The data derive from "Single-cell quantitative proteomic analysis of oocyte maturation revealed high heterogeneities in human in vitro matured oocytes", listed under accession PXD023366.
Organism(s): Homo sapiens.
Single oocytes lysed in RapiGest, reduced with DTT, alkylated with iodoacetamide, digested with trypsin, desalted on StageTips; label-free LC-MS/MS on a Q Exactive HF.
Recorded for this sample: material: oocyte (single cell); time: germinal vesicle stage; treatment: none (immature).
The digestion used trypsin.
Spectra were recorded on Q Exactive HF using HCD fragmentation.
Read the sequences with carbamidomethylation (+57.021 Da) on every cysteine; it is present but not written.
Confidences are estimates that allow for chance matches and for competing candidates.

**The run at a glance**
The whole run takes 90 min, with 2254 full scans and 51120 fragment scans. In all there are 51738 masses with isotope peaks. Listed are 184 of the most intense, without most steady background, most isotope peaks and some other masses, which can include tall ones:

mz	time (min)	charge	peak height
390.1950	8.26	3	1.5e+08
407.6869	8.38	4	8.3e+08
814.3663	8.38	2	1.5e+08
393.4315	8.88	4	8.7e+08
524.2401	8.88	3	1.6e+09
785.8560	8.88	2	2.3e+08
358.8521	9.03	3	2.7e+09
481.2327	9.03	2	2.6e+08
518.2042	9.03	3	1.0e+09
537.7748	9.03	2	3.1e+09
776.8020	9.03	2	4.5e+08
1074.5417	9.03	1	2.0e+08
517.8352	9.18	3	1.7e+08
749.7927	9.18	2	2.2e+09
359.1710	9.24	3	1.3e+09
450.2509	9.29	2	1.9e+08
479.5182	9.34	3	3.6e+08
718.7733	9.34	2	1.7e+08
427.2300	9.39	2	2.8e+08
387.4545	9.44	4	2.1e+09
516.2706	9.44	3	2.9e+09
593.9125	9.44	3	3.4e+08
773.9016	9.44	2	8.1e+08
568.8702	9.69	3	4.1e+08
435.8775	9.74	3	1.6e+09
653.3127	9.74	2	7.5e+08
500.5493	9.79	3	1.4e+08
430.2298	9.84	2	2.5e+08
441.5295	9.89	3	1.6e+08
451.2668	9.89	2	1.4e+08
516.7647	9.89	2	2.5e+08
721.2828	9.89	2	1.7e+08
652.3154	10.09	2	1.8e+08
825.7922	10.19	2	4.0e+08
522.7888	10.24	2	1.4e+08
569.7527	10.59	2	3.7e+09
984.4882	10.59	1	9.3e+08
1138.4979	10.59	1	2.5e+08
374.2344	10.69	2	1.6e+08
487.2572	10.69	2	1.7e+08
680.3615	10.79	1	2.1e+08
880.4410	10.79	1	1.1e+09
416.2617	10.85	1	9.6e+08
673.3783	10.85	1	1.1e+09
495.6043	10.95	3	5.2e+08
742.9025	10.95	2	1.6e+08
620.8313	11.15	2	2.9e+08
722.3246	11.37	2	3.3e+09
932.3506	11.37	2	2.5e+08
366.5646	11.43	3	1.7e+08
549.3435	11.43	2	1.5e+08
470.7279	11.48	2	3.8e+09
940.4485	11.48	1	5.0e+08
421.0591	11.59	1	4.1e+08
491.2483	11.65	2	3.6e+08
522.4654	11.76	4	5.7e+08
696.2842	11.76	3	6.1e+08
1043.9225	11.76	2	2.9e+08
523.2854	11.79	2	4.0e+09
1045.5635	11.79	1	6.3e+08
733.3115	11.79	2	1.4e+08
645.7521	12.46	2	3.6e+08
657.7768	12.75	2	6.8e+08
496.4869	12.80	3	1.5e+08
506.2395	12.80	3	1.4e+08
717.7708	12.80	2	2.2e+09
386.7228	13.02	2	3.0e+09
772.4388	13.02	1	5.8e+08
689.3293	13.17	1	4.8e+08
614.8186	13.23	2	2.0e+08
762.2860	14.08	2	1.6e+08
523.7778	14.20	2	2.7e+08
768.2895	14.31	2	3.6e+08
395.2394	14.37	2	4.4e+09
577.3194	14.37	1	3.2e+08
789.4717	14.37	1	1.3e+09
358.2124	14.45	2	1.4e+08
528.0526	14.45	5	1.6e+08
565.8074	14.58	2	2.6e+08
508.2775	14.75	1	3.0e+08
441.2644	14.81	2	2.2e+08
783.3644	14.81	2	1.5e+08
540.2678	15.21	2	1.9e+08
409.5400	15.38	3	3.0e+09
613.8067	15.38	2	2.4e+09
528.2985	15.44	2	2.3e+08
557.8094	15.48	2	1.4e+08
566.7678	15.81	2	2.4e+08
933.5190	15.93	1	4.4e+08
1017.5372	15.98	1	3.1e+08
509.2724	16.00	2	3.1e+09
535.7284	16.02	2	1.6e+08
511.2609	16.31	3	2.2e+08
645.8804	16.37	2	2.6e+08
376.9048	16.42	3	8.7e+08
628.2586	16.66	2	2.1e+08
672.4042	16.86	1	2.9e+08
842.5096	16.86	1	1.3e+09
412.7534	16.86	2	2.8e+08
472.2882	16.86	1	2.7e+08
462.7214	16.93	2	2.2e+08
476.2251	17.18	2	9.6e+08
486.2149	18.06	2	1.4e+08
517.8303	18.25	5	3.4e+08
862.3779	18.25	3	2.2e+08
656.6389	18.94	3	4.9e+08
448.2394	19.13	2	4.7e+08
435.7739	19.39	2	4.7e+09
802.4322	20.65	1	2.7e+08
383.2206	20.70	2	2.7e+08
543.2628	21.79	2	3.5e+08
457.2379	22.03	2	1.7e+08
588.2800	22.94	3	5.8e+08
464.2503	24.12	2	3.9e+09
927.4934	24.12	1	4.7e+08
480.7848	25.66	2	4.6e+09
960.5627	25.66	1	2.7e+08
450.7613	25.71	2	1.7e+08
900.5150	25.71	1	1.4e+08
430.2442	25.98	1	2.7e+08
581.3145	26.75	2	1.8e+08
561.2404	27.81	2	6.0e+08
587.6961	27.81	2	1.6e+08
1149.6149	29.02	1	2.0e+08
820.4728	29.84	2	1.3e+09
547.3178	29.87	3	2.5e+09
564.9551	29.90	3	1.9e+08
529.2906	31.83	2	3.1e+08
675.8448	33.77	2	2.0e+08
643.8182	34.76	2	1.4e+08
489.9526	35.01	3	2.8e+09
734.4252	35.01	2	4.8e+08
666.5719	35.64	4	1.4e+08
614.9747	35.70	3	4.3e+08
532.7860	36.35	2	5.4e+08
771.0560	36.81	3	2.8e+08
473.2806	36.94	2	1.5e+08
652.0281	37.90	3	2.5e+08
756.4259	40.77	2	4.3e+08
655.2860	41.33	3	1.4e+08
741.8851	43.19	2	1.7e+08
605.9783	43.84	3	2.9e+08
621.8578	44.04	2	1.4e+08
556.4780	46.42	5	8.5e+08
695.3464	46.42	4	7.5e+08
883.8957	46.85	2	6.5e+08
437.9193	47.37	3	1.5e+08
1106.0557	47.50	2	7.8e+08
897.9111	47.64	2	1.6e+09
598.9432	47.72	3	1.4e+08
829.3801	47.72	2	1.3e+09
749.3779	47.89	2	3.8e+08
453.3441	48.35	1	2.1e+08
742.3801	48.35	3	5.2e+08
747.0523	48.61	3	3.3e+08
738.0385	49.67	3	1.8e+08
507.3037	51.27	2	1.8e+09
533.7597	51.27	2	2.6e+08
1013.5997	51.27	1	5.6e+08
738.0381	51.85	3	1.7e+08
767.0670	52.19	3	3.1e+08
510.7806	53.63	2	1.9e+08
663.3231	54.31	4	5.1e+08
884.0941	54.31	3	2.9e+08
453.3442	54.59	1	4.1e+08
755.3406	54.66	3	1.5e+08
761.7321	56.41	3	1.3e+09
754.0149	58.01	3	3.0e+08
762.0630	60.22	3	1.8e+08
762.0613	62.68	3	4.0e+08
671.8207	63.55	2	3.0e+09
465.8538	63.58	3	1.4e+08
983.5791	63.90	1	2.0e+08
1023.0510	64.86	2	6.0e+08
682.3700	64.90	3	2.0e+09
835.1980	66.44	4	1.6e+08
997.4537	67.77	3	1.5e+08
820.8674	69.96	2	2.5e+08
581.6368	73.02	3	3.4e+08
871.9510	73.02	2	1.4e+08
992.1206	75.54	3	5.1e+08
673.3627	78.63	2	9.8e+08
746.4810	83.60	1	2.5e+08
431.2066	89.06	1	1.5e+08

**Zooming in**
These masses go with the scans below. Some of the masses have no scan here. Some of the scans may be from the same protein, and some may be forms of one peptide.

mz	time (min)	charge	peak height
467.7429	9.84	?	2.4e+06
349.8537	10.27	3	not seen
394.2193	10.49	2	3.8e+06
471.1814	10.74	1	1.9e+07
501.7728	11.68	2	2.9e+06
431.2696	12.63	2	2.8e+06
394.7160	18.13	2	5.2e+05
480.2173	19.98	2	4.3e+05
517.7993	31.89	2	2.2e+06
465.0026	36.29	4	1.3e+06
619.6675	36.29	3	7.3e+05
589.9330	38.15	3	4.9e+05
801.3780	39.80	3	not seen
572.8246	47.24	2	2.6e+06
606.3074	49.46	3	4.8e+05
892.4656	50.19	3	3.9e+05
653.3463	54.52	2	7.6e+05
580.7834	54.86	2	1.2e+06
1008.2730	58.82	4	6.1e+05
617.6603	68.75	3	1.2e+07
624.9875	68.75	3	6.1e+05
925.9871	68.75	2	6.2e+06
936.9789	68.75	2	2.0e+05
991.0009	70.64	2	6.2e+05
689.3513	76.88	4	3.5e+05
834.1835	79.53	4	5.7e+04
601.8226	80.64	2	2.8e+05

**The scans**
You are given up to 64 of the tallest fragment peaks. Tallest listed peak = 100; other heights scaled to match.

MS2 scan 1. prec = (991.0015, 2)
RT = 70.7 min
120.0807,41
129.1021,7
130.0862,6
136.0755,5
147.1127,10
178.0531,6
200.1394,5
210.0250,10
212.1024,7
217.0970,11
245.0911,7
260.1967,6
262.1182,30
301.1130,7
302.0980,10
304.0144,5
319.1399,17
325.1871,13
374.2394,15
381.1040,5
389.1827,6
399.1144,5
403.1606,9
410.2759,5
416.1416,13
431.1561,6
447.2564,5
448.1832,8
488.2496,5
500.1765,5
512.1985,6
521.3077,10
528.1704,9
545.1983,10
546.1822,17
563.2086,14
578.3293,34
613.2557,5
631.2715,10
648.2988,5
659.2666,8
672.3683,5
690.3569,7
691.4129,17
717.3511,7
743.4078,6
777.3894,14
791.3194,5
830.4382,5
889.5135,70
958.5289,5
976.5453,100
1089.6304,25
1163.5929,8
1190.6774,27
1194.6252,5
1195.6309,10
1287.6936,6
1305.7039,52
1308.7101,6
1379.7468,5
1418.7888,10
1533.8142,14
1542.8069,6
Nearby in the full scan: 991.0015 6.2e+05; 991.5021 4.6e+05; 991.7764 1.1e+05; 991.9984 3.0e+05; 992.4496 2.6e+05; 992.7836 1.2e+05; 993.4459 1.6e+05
Peptide candidates:
* FNGEDIDTISPTLGFNIK | near certain
Matched peaks:
mz,ion
120.0807,imm. F
129.1021,y1-H2O
130.0862,y1-NH3
147.1127,y1
245.0911,b2-NH3
260.1967,y2
262.1182,b2
301.1130,int(NGE)
302.0980,int(GED)
319.1399,b3
374.2394,y3
416.1416,int(NGED)
431.1561,b4-NH3
448.1832,b4
521.3077,y4
545.1983,b5-H2O
546.1822,b5-NH3
563.2086,b5
578.3293,y5
659.2666,b6-NH3
691.4129,y6
791.3194,b7
889.5135,y8
958.5289,y9-H2O
976.5453,y9
1089.6304,y10
1190.6774,y11
1287.6936,y12-H2O
1305.7039,y12
1418.7888,y13
1533.8142,y14

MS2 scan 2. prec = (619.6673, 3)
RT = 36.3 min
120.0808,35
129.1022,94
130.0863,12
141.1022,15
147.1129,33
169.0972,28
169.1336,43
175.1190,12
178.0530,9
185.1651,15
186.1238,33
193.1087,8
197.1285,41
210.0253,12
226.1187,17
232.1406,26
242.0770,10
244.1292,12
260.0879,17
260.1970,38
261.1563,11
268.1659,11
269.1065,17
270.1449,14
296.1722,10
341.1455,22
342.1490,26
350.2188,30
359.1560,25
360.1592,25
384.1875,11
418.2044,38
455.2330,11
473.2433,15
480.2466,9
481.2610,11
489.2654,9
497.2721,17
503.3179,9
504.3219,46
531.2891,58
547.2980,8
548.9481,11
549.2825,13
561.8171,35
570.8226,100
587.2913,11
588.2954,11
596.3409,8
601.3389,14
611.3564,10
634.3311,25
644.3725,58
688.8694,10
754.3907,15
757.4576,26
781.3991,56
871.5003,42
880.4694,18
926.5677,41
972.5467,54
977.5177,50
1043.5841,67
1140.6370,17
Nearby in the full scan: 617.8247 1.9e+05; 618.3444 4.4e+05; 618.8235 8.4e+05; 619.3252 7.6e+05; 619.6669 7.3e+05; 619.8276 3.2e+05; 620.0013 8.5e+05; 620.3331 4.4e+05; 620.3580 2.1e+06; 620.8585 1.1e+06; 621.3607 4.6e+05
Peptide candidates:
* VLHMVGDKPVFSFQPR | near certain
Matched peaks:
mz,ion
120.0808,imm. F
175.1190,y1
185.1651,a2
350.2188,b3
481.2610,b4
489.2654,b9 2+
547.2980,y4
548.9481,y14 3+
549.2825,y14 3+ 13C
634.3311,y5
688.8694,y12 2+
754.3907,y13 2+
781.3991,y6
880.4694,b8
977.5177,b9

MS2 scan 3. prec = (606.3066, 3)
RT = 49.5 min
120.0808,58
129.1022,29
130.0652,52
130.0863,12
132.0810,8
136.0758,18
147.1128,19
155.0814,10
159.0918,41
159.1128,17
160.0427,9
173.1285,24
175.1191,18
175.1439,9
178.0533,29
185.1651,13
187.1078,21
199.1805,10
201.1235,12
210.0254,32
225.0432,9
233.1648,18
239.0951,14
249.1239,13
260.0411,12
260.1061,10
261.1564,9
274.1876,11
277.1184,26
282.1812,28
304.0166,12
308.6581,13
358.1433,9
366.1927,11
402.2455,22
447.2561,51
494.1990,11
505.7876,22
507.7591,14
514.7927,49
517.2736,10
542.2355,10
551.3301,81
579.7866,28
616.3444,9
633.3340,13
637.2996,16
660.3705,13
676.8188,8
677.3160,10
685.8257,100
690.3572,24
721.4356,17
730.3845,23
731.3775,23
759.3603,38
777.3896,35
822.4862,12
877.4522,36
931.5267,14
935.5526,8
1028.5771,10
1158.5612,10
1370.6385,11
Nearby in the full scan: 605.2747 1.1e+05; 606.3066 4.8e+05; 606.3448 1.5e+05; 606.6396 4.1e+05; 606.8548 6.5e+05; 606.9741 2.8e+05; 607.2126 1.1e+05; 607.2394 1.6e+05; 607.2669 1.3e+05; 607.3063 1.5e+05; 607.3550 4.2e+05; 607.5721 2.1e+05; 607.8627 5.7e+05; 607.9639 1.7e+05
Peptide candidates:
* VSIFPDSGHFNVDNIR | near certain
Matched peaks:
mz,ion
120.0808,imm. F
159.1128,a2
175.1191,y1
187.1078,b2
282.1812,b3-H2O
402.2455,y3
447.2561,b4
494.1990,int(PDSGH)
507.7591,y8 2+
517.2736,y4
579.7866,y10 2+
616.3444,y5
637.2996,y11 2+
676.8188,y12-H2O 2+
677.3160,y12-NH3 2+
685.8257,y12 2+
730.3845,y6
759.3603,y13 2+
877.4522,y7
1158.5612,y10
1370.6385,y12

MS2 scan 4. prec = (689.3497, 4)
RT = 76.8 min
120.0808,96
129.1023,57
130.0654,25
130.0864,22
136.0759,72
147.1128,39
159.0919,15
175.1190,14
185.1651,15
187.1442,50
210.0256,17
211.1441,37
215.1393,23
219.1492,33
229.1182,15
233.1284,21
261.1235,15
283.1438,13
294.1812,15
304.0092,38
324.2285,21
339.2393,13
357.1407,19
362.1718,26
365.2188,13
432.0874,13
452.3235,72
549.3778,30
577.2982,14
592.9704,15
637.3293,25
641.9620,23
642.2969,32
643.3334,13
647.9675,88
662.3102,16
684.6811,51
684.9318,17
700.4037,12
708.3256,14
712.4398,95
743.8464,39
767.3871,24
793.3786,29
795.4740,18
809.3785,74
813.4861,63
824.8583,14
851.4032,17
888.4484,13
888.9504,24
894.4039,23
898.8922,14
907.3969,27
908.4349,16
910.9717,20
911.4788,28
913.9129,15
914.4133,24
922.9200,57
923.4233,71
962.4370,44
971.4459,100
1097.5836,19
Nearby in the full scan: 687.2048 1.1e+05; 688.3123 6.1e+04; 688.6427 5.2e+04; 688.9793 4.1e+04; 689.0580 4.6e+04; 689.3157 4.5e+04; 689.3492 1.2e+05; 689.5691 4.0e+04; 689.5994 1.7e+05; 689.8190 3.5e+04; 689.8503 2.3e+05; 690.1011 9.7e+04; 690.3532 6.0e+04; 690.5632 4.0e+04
Peptide candidates:
* KPLLPYTPGSDVAGVIEAVGDNASAFK + a calcium ion in place of two protons (+37.947 Da) (site open) | very likely
Matched peaks:
mz,ion
120.0808,imm. F
129.1023,y1-H2O
130.0864,y1-NH3
136.0759,imm. Y
147.1128,y1
211.1441,int(PL)
233.1284,int(PY-CO)
261.1235,int(PY)
294.1812,y2
324.2285,int(PLL)
339.2393,b3
357.1407,int(PGSD)
362.1718,int(PYT)
365.2188,y3
452.3235,b4
549.3778,b5
637.3293,y6
708.3256,y14 2+
712.4398,b6
743.8464,y15 2+
793.3786,y16 2+
795.4740,b7-H2O
809.3785,y8
813.4861,b7
888.4484,b17 2+
888.9504,b17 2+ 13C
894.4039,y18 2+
913.9129,y19-H2O 2+
914.4133,y19-NH3 2+
922.9200,y19 2+
923.4233,y19 2+ 13C
962.4370,y20-H2O 2+
971.4459,y20 2+

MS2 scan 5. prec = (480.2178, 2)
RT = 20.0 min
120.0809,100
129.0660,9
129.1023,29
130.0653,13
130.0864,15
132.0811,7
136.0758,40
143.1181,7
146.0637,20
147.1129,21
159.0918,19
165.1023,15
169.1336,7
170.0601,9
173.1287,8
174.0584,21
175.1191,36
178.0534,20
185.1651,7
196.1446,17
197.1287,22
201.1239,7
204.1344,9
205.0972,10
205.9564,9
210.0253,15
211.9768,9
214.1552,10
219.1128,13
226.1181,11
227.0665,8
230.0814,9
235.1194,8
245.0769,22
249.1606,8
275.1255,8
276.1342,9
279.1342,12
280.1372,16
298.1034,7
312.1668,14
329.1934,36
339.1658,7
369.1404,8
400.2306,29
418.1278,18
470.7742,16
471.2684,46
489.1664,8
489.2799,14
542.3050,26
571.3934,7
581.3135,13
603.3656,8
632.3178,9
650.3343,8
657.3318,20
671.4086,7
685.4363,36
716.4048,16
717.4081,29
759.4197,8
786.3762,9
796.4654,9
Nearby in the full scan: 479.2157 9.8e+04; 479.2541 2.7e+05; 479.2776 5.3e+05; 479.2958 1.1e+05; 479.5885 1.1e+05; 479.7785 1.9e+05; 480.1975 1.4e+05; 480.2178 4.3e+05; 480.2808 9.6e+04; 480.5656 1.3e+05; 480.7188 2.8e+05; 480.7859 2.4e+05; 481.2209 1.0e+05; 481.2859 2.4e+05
Peptide candidates:
* [Acetyl]-MEDAAAPGR | near certain
Matched peaks:
mz,ion
146.0637,a1
174.0584,b1
175.1191,y1
226.1181,int(APG)
312.1668,y3-NH3
329.1934,y3
400.2306,y4
418.1278,b3
471.2684,y5
489.1664,b4
542.3050,y6
657.3318,y7
786.3762,y8

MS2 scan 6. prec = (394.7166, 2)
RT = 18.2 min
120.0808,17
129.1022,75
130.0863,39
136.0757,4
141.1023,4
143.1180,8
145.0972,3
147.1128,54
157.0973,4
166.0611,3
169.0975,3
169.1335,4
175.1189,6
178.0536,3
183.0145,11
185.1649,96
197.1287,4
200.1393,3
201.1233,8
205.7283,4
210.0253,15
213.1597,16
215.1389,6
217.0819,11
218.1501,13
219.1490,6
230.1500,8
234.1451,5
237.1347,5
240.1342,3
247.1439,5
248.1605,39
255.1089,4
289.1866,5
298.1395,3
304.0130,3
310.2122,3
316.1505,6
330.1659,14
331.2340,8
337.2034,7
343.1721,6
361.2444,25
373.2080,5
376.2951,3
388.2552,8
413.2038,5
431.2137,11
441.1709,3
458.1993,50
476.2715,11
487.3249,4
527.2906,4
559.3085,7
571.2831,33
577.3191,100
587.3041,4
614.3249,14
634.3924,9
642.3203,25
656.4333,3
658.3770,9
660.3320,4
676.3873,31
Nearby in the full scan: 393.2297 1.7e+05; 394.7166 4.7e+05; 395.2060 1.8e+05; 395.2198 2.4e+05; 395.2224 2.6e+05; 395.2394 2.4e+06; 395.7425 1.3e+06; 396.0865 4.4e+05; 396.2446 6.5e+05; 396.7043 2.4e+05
Peptide candidates:
* KQNEAAK | very likely
Matched peaks:
mz,ion
129.1022,y1-H2O
130.0863,y1-NH3
147.1128,y1
200.1393,y2-H2O
201.1233,y2-NH3
218.1501,y2
240.1342,b2-NH3
289.1866,y3
571.2831,b5
614.3249,a6
642.3203,b6
660.3320,y6

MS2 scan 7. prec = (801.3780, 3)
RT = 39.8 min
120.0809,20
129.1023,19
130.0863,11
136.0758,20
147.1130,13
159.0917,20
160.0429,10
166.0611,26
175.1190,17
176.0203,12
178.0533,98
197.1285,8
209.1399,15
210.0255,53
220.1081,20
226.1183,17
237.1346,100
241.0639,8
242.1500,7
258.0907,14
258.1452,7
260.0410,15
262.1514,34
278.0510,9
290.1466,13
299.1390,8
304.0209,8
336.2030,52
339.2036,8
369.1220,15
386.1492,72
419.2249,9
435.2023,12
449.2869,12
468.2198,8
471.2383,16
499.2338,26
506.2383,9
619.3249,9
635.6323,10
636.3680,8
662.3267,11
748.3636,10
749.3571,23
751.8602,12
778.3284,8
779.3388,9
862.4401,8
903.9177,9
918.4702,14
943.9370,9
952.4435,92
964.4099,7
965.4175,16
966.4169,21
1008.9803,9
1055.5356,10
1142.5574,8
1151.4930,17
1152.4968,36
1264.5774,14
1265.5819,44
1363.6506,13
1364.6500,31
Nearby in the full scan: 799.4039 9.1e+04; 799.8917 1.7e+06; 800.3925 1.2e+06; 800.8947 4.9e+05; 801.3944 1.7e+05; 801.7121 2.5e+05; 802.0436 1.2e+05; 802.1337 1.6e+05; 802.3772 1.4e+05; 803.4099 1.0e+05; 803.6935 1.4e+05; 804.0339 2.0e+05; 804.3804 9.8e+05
Peptide candidates:
* CPQLPGGGAQMYSHGIELACQK | near certain
Matched peaks:
mz,ion
129.1023,y1-H2O
130.0863,y1-NH3
136.0758,imm. Y
147.1130,y1
258.0907,b2
258.1452,y2-NH3
339.2036,int(PQL)
369.1220,b3-NH3
386.1492,b3
435.2023,y3
468.2198,int(PGGGAQ)
471.2383,a4
499.2338,b4
506.2383,y4
619.3249,y5
748.3636,y6
903.9177,y17 2+
918.4702,y8
943.9370,y18-NH3 2+
952.4435,y18 2+
1008.9803,y19 2+
1055.5356,y9
1142.5574,y10
Looks chimeric with: VHVLWWNESADSR (2+, m/z 799.89): y1 175.1190, b2 237.1346, y2 262.1514, b3 336.2030, b4 449.2869, y7 778.3284, y8 964.4099

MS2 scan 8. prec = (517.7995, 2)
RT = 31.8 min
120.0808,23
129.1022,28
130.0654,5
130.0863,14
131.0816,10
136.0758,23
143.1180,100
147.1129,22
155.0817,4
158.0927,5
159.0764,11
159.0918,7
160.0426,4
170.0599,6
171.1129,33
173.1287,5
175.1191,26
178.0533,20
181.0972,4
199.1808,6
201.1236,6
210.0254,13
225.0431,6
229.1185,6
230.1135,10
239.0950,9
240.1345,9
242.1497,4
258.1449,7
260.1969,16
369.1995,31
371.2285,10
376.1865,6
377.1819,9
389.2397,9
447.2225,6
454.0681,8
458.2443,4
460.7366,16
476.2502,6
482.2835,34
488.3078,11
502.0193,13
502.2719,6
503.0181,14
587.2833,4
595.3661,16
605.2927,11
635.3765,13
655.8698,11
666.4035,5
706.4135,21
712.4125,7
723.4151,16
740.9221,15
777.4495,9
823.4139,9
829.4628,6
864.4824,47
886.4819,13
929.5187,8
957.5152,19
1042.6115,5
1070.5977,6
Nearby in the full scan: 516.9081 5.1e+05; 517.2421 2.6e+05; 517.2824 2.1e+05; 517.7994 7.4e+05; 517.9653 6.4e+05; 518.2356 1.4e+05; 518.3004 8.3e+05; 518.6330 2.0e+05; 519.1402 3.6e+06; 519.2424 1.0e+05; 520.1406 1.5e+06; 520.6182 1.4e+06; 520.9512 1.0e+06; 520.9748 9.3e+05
Peptide candidates:
* AVSAAFVEIK | near certain
Matched peaks:
mz,ion
120.0808,imm. F
129.1022,y1-H2O
130.0863,y1-NH3
131.0816,int(SA-CO)
143.1180,a2
147.1129,y1
159.0764,int(SA)
171.1129,b2
201.1236,int(VE-CO)
229.1185,int(VE)
230.1135,int(SAA)
240.1345,b3-H2O
258.1449,b3
260.1969,y2
371.2285,y3-H2O
376.1865,int(FVE)
377.1819,int(SAAF)
389.2397,y3
447.2225,int(AFVE)
482.2835,y9 2+
488.3078,y4
635.3765,y5
706.4135,y6
777.4495,y7
864.4824,y8
Looks chimeric with: AGLLRPDYALLGHR (3+, m/z 517.97): y1 175.1191, b3 242.1497, y3 369.1995, y5 595.3661, y6 666.4035, b7 723.4151, y7 829.4628, b8 886.4819, b9 957.5152, b10 1070.5977

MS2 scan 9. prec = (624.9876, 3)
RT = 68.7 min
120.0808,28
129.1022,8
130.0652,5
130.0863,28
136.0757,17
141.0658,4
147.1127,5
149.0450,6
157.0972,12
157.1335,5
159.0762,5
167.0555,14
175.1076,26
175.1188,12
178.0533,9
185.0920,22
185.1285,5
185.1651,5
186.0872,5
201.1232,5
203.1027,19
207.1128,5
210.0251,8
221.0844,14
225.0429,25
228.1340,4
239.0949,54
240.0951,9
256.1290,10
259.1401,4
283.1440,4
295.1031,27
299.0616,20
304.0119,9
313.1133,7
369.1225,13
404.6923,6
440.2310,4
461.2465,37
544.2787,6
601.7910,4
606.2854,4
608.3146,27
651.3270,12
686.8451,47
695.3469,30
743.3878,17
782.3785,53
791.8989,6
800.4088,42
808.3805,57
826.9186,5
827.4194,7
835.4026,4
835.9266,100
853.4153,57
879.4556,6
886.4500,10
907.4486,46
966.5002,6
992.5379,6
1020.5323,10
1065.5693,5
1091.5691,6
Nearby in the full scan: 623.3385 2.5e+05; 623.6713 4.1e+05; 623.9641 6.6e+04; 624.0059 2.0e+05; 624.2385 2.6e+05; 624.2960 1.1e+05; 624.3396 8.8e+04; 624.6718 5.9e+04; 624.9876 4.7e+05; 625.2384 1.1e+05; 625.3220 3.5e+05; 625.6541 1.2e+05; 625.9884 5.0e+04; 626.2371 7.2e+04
Peptide candidates:
* TTANLAVDVIASSFGQTR with a sodium ion in place of a proton (+21.982 Da) (unlocalised) | very likely
Matched peaks:
mz,ion
120.0808,imm. F
141.0658,int(AS-H2O)
157.1335,int(LA-CO)
159.0762,int(AS)
175.1076,a2
175.1188,y1
185.0920,b2-H2O
185.1285,int(LA)
186.0872,int(AN)
203.1027,b2
228.1340,int(NL)
256.1290,b3-H2O
259.1401,y2-NH3
461.2465,y4
601.7910,y11 2+
608.3146,y5
651.3270,y12 2+
686.8451,y13 2+
695.3469,y6
743.3878,y14 2+
782.3785,y7
791.8989,y15-NH3 2+
800.4088,y15 2+
808.3805,b8
826.9186,y16-H2O 2+
827.4194,y16-NH3 2+
835.4026,y8-H2O
835.9266,y16 2+
853.4153,y8
879.4556,a9
886.4500,y17 2+
907.4486,b9
966.5002,y9
992.5379,a10
1020.5323,b10
1065.5693,y10
1091.5691,b11

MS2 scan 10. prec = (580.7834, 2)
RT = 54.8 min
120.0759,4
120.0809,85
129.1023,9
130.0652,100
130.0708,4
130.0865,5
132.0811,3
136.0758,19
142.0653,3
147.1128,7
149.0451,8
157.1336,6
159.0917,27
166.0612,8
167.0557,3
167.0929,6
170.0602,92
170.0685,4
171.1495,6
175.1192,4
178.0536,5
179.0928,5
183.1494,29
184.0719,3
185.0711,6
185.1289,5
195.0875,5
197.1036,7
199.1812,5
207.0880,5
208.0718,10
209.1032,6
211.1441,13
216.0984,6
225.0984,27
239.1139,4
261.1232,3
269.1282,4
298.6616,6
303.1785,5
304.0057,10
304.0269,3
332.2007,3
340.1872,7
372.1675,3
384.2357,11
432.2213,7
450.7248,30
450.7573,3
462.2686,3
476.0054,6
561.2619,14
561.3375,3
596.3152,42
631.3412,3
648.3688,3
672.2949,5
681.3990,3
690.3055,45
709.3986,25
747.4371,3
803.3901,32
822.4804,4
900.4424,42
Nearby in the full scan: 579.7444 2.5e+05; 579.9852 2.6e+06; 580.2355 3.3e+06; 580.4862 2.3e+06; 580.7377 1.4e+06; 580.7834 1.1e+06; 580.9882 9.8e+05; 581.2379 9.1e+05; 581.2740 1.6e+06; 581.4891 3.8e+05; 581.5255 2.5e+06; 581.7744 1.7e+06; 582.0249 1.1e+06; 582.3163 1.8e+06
Peptide candidates:
* [Acetyl]-AFPLEEEAGR | near certain
Matched peaks:
mz,ion
120.0809,imm. F
175.1192,y1
261.1232,b2
303.1785,y3
340.1872,int(PLE)
432.2213,y4
450.7248,y8 2+
561.2619,y5
672.2949,y6-H2O
690.3055,y6
803.3901,y7
900.4424,y8

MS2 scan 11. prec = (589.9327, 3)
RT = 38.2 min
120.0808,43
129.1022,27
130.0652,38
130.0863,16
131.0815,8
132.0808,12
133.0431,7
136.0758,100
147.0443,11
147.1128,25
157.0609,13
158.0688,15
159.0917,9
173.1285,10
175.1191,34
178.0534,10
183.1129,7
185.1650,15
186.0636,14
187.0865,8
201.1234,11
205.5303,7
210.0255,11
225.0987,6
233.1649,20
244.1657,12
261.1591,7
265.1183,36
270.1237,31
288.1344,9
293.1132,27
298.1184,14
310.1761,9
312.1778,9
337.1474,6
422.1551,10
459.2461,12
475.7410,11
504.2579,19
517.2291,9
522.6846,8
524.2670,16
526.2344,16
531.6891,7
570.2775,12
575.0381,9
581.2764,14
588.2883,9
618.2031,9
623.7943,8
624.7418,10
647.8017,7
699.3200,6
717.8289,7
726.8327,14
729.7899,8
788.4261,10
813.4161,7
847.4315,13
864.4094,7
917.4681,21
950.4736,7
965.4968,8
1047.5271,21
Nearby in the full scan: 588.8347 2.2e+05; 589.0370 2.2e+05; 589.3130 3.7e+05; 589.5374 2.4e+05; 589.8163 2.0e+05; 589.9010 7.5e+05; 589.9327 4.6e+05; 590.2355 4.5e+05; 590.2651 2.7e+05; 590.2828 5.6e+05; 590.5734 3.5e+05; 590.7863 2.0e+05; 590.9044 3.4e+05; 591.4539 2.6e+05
Peptide candidates:
* EWGTSCPHDFLGAYK | near certain
Matched peaks:
mz,ion
120.0808,imm. F
129.1022,y1-H2O
130.0863,y1-NH3
133.0431,imm. C(cam)
136.0758,imm. Y
147.1128,y1
159.0917,imm. W
288.1344,a2
298.1184,b2-H2O
310.1761,y2
475.7410,y8 2+
524.2670,y9 2+
647.8017,y11 2+
717.8289,y13-H2O 2+
726.8327,y13 2+
813.4161,y7
950.4736,y8
1047.5271,y9

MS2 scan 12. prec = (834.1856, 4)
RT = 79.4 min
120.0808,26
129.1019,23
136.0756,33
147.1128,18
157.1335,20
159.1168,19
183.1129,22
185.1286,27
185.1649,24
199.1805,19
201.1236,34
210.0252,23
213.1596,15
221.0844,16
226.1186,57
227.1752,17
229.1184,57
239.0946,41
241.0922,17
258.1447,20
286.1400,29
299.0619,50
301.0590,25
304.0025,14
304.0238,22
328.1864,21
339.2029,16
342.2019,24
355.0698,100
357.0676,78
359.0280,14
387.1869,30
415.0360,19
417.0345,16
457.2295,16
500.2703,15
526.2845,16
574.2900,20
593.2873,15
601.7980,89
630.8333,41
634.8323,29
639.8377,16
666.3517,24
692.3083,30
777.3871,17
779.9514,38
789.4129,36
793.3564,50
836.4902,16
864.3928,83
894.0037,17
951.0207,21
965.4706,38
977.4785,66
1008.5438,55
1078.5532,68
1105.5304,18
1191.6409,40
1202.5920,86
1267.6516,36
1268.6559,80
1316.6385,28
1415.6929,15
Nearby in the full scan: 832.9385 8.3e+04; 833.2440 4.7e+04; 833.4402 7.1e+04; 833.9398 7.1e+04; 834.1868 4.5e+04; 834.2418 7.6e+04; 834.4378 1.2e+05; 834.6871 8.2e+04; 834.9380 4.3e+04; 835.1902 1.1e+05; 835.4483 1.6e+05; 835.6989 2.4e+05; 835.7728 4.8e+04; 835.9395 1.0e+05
Peptide candidates:
* IAEEIHNTGLLSALDLVEVNPQLATSEEEAK | near certain
Matched peaks:
mz,ion
129.1019,y1-H2O
147.1128,y1
157.1335,a2
185.1286,b2
185.1649,int(LV-CO)
199.1805,int(LL-CO)
201.1236,y2-NH3
213.1596,int(LV)
226.1186,int(PQ)
227.1752,int(LL)
229.1184,int(LD)
328.1864,int(DLV)
339.2029,int(PQL)
342.2019,int(LDL)
387.1869,int(SALD)
457.2295,int(DLVE)
593.2873,y11-NH3 2+
601.7980,y11 2+
630.8333,b12-H2O 2+
639.8377,b12 2+
666.3517,b13-H2O 2+
692.3083,y6
789.4129,b15 2+
793.3564,y7
864.3928,y8
965.4706,b9
977.4785,y9
1078.5532,b10
1105.5304,y10
1191.6409,b11
1202.5920,y11
1316.6385,y12
1415.6929,y13

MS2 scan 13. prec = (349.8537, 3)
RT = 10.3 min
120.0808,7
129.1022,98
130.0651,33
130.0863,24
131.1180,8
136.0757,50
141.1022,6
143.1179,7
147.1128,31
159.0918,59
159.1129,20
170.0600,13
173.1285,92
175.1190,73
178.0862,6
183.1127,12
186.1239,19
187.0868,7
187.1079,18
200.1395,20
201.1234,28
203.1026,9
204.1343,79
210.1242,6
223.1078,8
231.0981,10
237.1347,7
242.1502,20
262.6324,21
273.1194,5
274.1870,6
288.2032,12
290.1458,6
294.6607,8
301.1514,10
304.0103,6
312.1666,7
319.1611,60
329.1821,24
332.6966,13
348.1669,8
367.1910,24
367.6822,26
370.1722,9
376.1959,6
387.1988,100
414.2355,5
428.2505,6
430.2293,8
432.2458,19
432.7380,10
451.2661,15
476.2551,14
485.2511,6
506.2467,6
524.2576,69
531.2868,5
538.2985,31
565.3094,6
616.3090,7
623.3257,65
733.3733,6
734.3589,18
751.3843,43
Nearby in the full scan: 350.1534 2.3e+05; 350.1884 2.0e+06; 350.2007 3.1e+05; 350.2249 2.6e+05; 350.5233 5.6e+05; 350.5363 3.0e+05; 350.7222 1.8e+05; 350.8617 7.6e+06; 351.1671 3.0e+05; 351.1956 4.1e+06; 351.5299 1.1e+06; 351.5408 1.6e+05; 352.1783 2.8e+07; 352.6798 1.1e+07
Peptide candidates:
* AKTEWLDGK | near certain
Matched peaks:
mz,ion
129.1022,y1-H2O
130.0863,y1-NH3
147.1128,y1
159.0918,imm. W
183.1127,b2-NH3
186.1239,y2-H2O
187.1079,y2-NH3
200.1395,b2
204.1343,y2
301.1514,y3-H2O
319.1611,y3
414.2355,y4-H2O
430.2293,b4
432.2458,y4
616.3090,b5

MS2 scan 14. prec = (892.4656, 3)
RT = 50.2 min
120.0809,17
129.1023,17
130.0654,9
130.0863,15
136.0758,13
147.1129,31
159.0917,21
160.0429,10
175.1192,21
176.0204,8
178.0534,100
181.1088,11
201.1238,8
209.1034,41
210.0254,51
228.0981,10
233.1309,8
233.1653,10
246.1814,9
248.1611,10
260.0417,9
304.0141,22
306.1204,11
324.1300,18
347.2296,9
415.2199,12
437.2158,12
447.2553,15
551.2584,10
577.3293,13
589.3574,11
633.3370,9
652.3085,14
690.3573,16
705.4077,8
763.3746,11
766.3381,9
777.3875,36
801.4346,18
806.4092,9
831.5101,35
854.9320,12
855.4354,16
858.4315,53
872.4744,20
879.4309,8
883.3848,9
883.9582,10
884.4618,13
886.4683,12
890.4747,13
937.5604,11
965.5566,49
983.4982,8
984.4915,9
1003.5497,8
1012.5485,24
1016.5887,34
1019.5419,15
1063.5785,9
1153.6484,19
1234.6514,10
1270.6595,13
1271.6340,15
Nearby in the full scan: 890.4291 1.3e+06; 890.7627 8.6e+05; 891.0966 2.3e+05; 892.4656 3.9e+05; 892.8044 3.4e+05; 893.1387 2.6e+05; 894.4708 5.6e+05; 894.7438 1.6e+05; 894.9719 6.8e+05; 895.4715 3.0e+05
Peptide candidates:
* HADINTPLTTSSGNLHGQPVSFLLR | very likely
Matched peaks:
mz,ion
120.0809,imm. F
175.1192,y1
181.1088,a2
209.1034,b2
306.1204,b3-H2O
324.1300,b3
437.2158,b4
551.2584,b5
577.3293,y10 2+
652.3085,b6
831.5101,y7
886.4683,parent-H2O 3+
1003.5497,y19-H2O 2+
1012.5485,y19 2+
1016.5887,y9
1153.6484,y10

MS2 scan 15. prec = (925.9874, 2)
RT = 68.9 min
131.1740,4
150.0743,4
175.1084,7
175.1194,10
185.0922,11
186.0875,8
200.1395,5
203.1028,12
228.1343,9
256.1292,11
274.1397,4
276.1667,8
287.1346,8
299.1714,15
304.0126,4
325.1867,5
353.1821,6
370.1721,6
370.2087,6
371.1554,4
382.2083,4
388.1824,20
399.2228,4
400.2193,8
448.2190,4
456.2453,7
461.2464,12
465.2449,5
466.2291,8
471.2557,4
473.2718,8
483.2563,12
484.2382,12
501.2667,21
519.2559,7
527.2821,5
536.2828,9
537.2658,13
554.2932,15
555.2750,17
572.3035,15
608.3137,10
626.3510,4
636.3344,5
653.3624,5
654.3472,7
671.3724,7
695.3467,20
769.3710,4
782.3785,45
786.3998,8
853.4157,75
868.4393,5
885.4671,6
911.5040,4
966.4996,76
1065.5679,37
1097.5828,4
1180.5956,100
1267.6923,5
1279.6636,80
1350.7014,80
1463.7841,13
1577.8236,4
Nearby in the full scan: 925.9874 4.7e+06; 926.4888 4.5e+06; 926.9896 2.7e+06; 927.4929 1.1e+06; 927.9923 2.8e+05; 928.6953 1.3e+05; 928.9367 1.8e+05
Relative to scan 9, this peptide measures about 21.98 Da lighter. Recurring here: that scan's y1, y4, y5, y6, y7, y8, y9 and y10. Moved by the same mass: that scan's b8 to 786.3998, b9 to 885.4671.
Peptide candidates:
* TTANLAVDVIASSFGQTR | near certain
Matched peaks:
mz,ion
175.1084,a2
175.1194,y1
185.0922,b2-H2O
186.0875,int(AN)
200.1395,int(NL-CO)
203.1028,b2
228.1343,int(NL)
256.1292,b3-H2O
274.1397,b3
276.1667,y2
287.1346,int(TAN)
299.1714,int(ANL)
370.1721,b4-H2O
370.2087,int(ANLA)
371.1554,b4-NH3
388.1824,b4
399.2228,int(LAVD)
400.2193,int(TANL)
461.2464,y4
473.2718,a5
483.2563,b5-H2O
484.2382,b5-NH3
501.2667,b5
554.2932,b6-H2O
555.2750,b6-NH3
572.3035,b6
608.3137,y5
653.3624,b7-H2O
654.3472,b7-NH3
671.3724,b7
695.3467,y6
769.3710,b8-NH3
782.3785,y7
786.3998,b8
853.4157,y8
868.4393,b9-NH3
885.4671,b9
966.4996,y9
1065.5679,y10
1180.5956,y11
1279.6636,y12
1350.7014,y13
1463.7841,y14
1577.8236,y15

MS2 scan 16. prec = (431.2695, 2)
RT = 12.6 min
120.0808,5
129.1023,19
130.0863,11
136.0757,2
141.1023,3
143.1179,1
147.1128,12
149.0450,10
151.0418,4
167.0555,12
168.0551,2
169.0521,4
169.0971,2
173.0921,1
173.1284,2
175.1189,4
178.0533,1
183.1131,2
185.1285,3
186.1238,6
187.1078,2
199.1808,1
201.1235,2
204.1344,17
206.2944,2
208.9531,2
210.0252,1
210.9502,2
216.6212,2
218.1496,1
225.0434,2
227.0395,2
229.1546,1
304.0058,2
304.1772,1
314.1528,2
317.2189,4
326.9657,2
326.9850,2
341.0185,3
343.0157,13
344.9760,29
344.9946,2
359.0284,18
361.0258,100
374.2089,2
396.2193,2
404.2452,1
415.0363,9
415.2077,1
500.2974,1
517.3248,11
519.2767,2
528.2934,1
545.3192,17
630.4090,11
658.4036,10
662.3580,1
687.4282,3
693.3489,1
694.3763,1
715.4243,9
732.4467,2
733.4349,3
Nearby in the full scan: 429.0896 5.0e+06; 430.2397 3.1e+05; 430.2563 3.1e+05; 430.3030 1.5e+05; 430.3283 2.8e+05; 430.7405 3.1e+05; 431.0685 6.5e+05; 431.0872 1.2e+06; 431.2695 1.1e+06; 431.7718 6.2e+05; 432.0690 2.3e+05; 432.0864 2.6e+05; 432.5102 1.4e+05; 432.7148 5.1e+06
Peptide candidates:
* RFQILGK | near certain
Matched peaks:
mz,ion
120.0808,imm. F
129.1023,y1-H2O
130.0863,y1-NH3
147.1128,y1
186.1238,y2-H2O
187.1078,y2-NH3
204.1344,y2
304.1772,b2
317.2189,y3
404.2452,a3
415.2077,b3-NH3
517.3248,a4
528.2934,b4-NH3
545.3192,b4
630.4090,a5
658.4036,b5
687.4282,a6
715.4243,b6

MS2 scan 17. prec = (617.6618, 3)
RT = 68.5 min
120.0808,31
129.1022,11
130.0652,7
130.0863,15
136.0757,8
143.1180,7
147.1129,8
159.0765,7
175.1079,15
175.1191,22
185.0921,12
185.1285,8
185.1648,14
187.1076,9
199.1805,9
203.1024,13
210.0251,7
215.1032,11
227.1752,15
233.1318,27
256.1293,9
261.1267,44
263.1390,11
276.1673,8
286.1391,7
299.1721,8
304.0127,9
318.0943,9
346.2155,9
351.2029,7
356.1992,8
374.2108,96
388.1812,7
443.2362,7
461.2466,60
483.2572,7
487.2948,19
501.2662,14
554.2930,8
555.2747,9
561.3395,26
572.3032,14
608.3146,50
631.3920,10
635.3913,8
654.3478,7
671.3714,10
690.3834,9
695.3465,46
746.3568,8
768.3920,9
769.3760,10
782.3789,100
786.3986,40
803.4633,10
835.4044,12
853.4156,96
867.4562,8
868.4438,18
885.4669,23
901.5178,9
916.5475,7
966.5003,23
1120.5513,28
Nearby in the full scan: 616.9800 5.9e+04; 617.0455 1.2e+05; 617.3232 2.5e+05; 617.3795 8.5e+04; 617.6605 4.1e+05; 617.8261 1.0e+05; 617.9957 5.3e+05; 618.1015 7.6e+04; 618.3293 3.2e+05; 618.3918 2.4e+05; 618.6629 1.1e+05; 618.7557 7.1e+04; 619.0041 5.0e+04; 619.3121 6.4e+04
Same neutral mass as scan 15, at another charge and at about the same time. Recurring here: that scan's y1, y2, y4, y5, y6, y7, y8 and y9.
Peptide candidates:
* TTANLAVDVIASSFGQTR | near certain
Matched peaks:
mz,ion
120.0808,imm. F
159.0765,int(AS)
175.1079,a2
175.1191,y1
185.0921,b2-H2O
185.1285,int(LA)
187.1076,int(VD-CO)
203.1024,b2
215.1032,int(VD)
256.1293,b3-H2O
276.1673,y2
286.1391,int(AVD)
299.1721,int(ANL)
388.1812,b4
443.2362,y4-H2O
461.2466,y4
483.2572,b5-H2O
501.2662,b5
554.2930,b6-H2O
555.2747,b6-NH3
572.3032,b6
608.3146,y5
654.3478,b7-NH3
671.3714,b7
695.3465,y6
768.3920,b8-H2O
769.3760,b8-NH3
782.3789,y7
786.3986,b8
835.4044,y8-H2O
853.4156,y8
867.4562,b9-H2O
868.4438,b9-NH3
885.4669,b9
966.5003,y9

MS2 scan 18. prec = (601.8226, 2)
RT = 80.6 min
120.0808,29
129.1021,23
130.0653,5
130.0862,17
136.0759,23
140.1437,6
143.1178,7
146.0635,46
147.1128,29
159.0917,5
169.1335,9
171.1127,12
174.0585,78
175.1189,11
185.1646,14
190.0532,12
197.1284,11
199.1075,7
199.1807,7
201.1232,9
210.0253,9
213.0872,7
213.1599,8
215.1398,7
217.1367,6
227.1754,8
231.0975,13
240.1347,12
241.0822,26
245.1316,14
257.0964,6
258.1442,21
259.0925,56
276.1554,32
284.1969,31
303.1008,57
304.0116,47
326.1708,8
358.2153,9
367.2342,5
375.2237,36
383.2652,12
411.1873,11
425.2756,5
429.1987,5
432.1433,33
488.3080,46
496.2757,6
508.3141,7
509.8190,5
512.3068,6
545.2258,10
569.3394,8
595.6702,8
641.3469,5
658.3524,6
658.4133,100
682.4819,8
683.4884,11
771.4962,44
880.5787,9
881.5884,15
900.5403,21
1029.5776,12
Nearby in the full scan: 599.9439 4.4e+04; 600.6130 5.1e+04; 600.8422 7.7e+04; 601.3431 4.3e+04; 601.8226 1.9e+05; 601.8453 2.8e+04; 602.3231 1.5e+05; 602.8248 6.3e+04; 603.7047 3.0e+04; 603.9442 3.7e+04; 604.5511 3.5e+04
Peptide candidates:
* [Acetyl]-MEEIGILVEK | near certain
Matched peaks:
mz,ion
129.1021,y1-H2O
130.0862,y1-NH3
143.1178,int(IG-CO)
146.0635,a1
147.1128,y1
171.1127,int(IG)
174.0585,b1
185.1646,int(LV-CO)
199.1807,int(IL-CO)
213.1599,int(LV)
227.1754,int(IL)
231.0975,int(EE-CO)
241.0822,int(EE-H2O)
258.1442,y2-H2O
259.0925,int(EE)
276.1554,y2
284.1969,int(IGI)
303.1008,b2
375.2237,y3
383.2652,int(GILV)
429.1987,int(EEIG)
432.1433,b3
488.3080,y4
545.2258,b4
658.4133,y6
771.4962,y7
900.5403,y8
1029.5776,y9

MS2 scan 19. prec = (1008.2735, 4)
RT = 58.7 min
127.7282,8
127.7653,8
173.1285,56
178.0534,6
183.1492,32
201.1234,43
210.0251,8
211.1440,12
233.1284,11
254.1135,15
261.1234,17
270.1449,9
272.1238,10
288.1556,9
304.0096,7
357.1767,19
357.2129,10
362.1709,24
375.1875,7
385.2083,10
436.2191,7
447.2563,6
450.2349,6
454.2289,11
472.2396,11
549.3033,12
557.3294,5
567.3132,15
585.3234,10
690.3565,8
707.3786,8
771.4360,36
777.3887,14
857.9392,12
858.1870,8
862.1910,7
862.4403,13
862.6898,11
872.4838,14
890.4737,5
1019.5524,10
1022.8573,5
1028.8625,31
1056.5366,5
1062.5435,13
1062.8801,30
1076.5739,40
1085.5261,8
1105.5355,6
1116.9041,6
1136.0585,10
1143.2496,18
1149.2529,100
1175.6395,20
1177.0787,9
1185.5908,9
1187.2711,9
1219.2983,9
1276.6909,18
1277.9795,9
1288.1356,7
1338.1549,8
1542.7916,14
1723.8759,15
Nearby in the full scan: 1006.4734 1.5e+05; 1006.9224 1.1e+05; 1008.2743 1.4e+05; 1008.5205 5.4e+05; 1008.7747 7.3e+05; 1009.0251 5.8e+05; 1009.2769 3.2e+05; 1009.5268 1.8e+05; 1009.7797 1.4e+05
Peptide candidates:
* TVSSPIPYTPSPSSSRPISPGLSYASHTVGFTPPTSLTR | very likely
Matched peaks:
mz,ion
173.1285,a2
183.1492,int(PI-CO)
201.1234,b2
211.1440,int(PI)
233.1284,int(PY-CO)
254.1135,int(SSP-H2O)
261.1234,int(PY)
270.1449,b3-H2O
272.1238,int(SSP)
288.1556,b3
357.1767,b4-H2O
362.1709,int(PYT)
375.1875,b4
385.2083,int(SSPI)
454.2289,b5-H2O
472.2396,b5
557.3294,a6
567.3132,b6-H2O
585.3234,b6
707.3786,y13 2+
771.4360,y7
862.4403,b17-H2O 2+
872.4838,y8
1019.5524,y9
1028.8625,y30 3+
1062.5435,y31 3+
1062.8801,y31 3+ 13C
1076.5739,y10
1116.9041,y32 3+
1149.2529,y33 3+
1175.6395,y11
1185.5908,b35 3+
1219.2983,y35 3+
1276.6909,y12
1542.7916,y30 2+
1723.8759,b17-H2O

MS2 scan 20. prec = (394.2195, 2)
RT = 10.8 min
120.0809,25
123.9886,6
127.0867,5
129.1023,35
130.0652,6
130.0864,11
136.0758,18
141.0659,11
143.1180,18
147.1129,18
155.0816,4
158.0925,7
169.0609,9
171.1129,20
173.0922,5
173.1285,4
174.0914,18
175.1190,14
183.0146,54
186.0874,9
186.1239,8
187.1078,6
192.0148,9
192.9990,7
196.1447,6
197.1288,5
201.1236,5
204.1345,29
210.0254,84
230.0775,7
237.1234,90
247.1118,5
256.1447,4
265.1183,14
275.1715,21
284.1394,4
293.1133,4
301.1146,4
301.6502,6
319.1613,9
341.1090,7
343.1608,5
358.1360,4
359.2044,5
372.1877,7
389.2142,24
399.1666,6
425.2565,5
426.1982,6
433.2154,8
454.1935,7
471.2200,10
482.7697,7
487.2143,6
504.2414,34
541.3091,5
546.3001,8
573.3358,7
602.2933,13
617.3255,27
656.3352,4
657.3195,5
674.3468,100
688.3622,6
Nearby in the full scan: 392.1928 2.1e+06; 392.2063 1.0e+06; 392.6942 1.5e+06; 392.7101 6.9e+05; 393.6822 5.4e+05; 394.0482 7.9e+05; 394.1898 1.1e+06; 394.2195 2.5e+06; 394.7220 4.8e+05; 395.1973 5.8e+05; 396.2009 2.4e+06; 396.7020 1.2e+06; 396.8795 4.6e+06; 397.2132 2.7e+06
Peptide candidates:
* LGLDNAGK | near certain
Matched peaks:
mz,ion
129.1023,y1-H2O
130.0864,y1-NH3
143.1180,a2
147.1129,y1
171.1129,b2
186.1239,y2-H2O
187.1078,y2-NH3
204.1345,y2
275.1715,y3
301.1146,int(DNA)
343.1608,int(LDN)
358.1360,int(DNAG)
372.1877,y4-NH3
389.2142,y4
487.2143,y5-NH3
504.2414,y5
617.3255,y6
656.3352,y7-H2O
657.3195,y7-NH3
674.3468,y7

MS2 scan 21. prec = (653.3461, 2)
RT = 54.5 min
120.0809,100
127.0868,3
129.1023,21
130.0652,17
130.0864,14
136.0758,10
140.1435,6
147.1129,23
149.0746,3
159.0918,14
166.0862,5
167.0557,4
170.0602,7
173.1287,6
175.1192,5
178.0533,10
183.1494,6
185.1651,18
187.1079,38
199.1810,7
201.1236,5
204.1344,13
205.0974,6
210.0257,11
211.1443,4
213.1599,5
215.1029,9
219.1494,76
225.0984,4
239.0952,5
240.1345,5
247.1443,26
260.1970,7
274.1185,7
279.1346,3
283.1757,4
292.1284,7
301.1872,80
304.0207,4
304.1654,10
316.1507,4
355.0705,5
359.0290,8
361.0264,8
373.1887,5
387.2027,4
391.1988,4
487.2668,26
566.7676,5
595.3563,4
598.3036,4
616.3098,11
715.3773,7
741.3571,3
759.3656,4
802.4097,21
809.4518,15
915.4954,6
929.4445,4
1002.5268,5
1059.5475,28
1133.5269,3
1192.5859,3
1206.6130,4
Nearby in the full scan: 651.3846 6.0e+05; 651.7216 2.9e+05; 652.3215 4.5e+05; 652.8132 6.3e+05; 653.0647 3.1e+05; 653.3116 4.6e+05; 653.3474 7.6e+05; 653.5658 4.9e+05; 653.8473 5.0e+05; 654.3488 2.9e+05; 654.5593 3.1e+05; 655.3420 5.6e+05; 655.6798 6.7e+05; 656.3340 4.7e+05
Peptide candidates:
* VFGSLSVEWPGK | near certain
Matched peaks:
mz,ion
120.0809,imm. F
129.1023,y1-H2O
130.0864,y1-NH3
147.1129,y1
159.0918,imm. W
173.1287,int(SL-CO)
187.1079,y2-NH3
201.1236,int(SL)
204.1344,y2
205.0974,int(FG)
219.1494,a2
247.1443,b2
274.1185,int(FGS-H2O)
283.1757,y3-H2O
292.1284,int(FGS)
301.1872,y3
304.1654,b3
316.1507,int(SVE)
373.1887,b4-H2O
391.1988,b4
487.2668,y4
598.3036,y5-H2O
616.3098,y5
715.3773,y6
802.4097,y7
915.4954,y8
1002.5268,y9
1059.5475,y10
1206.6130,y11

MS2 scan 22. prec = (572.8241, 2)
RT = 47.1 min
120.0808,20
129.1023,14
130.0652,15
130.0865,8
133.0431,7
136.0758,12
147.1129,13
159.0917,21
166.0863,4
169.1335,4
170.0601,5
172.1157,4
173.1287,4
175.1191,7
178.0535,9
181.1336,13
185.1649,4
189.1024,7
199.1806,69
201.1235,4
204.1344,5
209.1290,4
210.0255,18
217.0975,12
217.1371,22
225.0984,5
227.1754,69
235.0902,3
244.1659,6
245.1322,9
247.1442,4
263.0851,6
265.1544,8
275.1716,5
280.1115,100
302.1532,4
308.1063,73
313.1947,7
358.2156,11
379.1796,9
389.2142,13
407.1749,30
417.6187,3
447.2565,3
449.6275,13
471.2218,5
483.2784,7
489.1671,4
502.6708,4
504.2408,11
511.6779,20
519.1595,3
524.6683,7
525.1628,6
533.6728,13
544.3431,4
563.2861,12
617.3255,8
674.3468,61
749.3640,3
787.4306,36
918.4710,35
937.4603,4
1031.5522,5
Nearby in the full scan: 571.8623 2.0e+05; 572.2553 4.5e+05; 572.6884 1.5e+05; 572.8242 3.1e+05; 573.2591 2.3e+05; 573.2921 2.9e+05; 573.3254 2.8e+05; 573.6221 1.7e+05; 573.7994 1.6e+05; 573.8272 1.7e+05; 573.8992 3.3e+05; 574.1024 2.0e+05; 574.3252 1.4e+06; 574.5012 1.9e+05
Compared with scan 20, the neutral mass is about 357.21 Da heavier. Recurring here: scan 20's y1, y2, y3, y4, y5, y6 and y7.
Peptide candidates:
* LLMLGLDNAGK | near certain
Matched peaks:
mz,ion
129.1023,y1-H2O
130.0865,y1-NH3
147.1129,y1
199.1806,a2
204.1344,y2
227.1754,b2
275.1716,y3
302.1532,int(MLG)
358.2156,b3
389.2142,y4
504.2408,y5
617.3255,y6
674.3468,y7
787.4306,y8
918.4710,y9
1031.5522,y10

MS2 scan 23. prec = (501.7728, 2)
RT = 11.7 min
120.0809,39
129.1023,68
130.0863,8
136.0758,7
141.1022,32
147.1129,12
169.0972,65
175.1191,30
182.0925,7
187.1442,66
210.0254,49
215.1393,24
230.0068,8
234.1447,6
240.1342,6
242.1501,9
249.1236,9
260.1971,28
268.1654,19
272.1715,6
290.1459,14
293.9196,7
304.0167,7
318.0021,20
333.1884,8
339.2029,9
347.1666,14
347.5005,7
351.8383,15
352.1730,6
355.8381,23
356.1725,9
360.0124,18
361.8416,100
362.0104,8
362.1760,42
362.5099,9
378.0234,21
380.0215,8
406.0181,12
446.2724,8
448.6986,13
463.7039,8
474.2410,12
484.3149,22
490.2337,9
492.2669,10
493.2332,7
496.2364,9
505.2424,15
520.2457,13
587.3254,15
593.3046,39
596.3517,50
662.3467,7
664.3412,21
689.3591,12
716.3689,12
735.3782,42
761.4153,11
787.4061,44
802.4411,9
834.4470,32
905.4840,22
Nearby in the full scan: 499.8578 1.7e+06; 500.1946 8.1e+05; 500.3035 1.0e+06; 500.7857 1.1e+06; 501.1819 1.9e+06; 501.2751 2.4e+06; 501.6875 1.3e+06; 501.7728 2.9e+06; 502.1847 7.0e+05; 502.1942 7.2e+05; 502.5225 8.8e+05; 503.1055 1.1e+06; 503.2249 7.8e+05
Peptide candidates:
* PAVAAPAYSR | near certain
Matched peaks:
mz,ion
136.0758,imm. Y
141.1022,a2
169.0972,b2
175.1191,y1
240.1342,int(AAP)
242.1501,int(AVA)
268.1654,b3
339.2029,b4
593.3046,y5
664.3412,y6
735.3782,y7
834.4470,y8
905.4840,y9

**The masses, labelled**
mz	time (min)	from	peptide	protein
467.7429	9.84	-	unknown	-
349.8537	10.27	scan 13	AKTEWLDGK	PPIA (or a close relative)
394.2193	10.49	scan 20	LGLDNAGK	ARL2 (or a close relative)
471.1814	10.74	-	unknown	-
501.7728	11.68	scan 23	PAVAAPAYSR	HSPB1
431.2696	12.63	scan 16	RFQILGK	DNAJC9
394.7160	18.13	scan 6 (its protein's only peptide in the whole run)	KQNEAAK	NOLC1 (rests on one peptide)
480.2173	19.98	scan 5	[Acetyl]-MEDAAAPGR	C1orf50
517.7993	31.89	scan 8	AVSAAFVEIK	CPEB1
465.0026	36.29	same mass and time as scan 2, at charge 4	VLHMVGDKPVFSFQPR	SARS2
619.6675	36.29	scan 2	VLHMVGDKPVFSFQPR	SARS2
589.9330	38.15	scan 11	EWGTSCPHDFLGAYK	C1orf50
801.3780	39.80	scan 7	CPQLPGGGAQMYSHGIELACQK	CDC37L1
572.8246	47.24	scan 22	LLMLGLDNAGK	ARL2
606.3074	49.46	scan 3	VSIFPDSGHFNVDNIR	CCT8
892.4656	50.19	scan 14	HADINTPLTTSSGNLHGQPVSFLLR	ARG2
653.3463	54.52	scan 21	VFGSLSVEWPGK	CPEB1
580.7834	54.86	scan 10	[Acetyl]-AFPLEEEAGR	a variant or close relative of CPEB1
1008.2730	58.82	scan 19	TVSSPIPYTPSPSSSRPISPGLSYASHTVGFTPPTSLTR	CCDC6
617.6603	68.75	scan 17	TTANLAVDVIASSFGQTR	ARG2
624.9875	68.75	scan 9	TTANLAVDVIASSFGQTR with a sodium ion in place of a proton (+21.982 Da) (unlocalised)	ARG2
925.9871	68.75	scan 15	TTANLAVDVIASSFGQTR	ARG2
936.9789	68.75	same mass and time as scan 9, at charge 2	TTANLAVDVIASSFGQTR, carrying a sodium ion in place of a proton (+21.982 Da) at an undetermined site	ARG2
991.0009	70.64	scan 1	FNGEDIDTISPTLGFNIK	ARL2
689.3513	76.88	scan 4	KPLLPYTPGSDVAGVIEAVGDNASAFK with a calcium ion in place of two protons (+37.947 Da) (unlocalised)	CRYZ
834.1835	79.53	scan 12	IAEEIHNTGLLSALDLVEVNPQLATSEEEAK	ARG2
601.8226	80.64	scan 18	[Acetyl]-MEEIGILVEK	PSMC4

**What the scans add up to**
- Scans 1, 20 and 22: 3 peptides of ADP-ribosylation factor-like protein 2 (ARL2, P36404). These scans cover residues 19-29 and 36-53 of its 184 residues. 1 of the peptides could also come from a close relative.
- Scans 5 and 11: 2 peptides of Uncharacterized protein C1orf50 (C1orf50, Q9BV19). These scans cover residues 1-9 and 139-153 of its 199 residues.
- Scans 8, 10 and 21: 3 peptides of Cytoplasmic polyadenylation element-binding protein 1 (CPEB1, Q9BZB8) or of its close relatives.
- Scans 9, 12, 14, 15 and 17: 3 peptides of Arginase-2, mitochondrial (ARG2, P78540). These scans cover residues 145-169 and 279-327 of its 354 residues.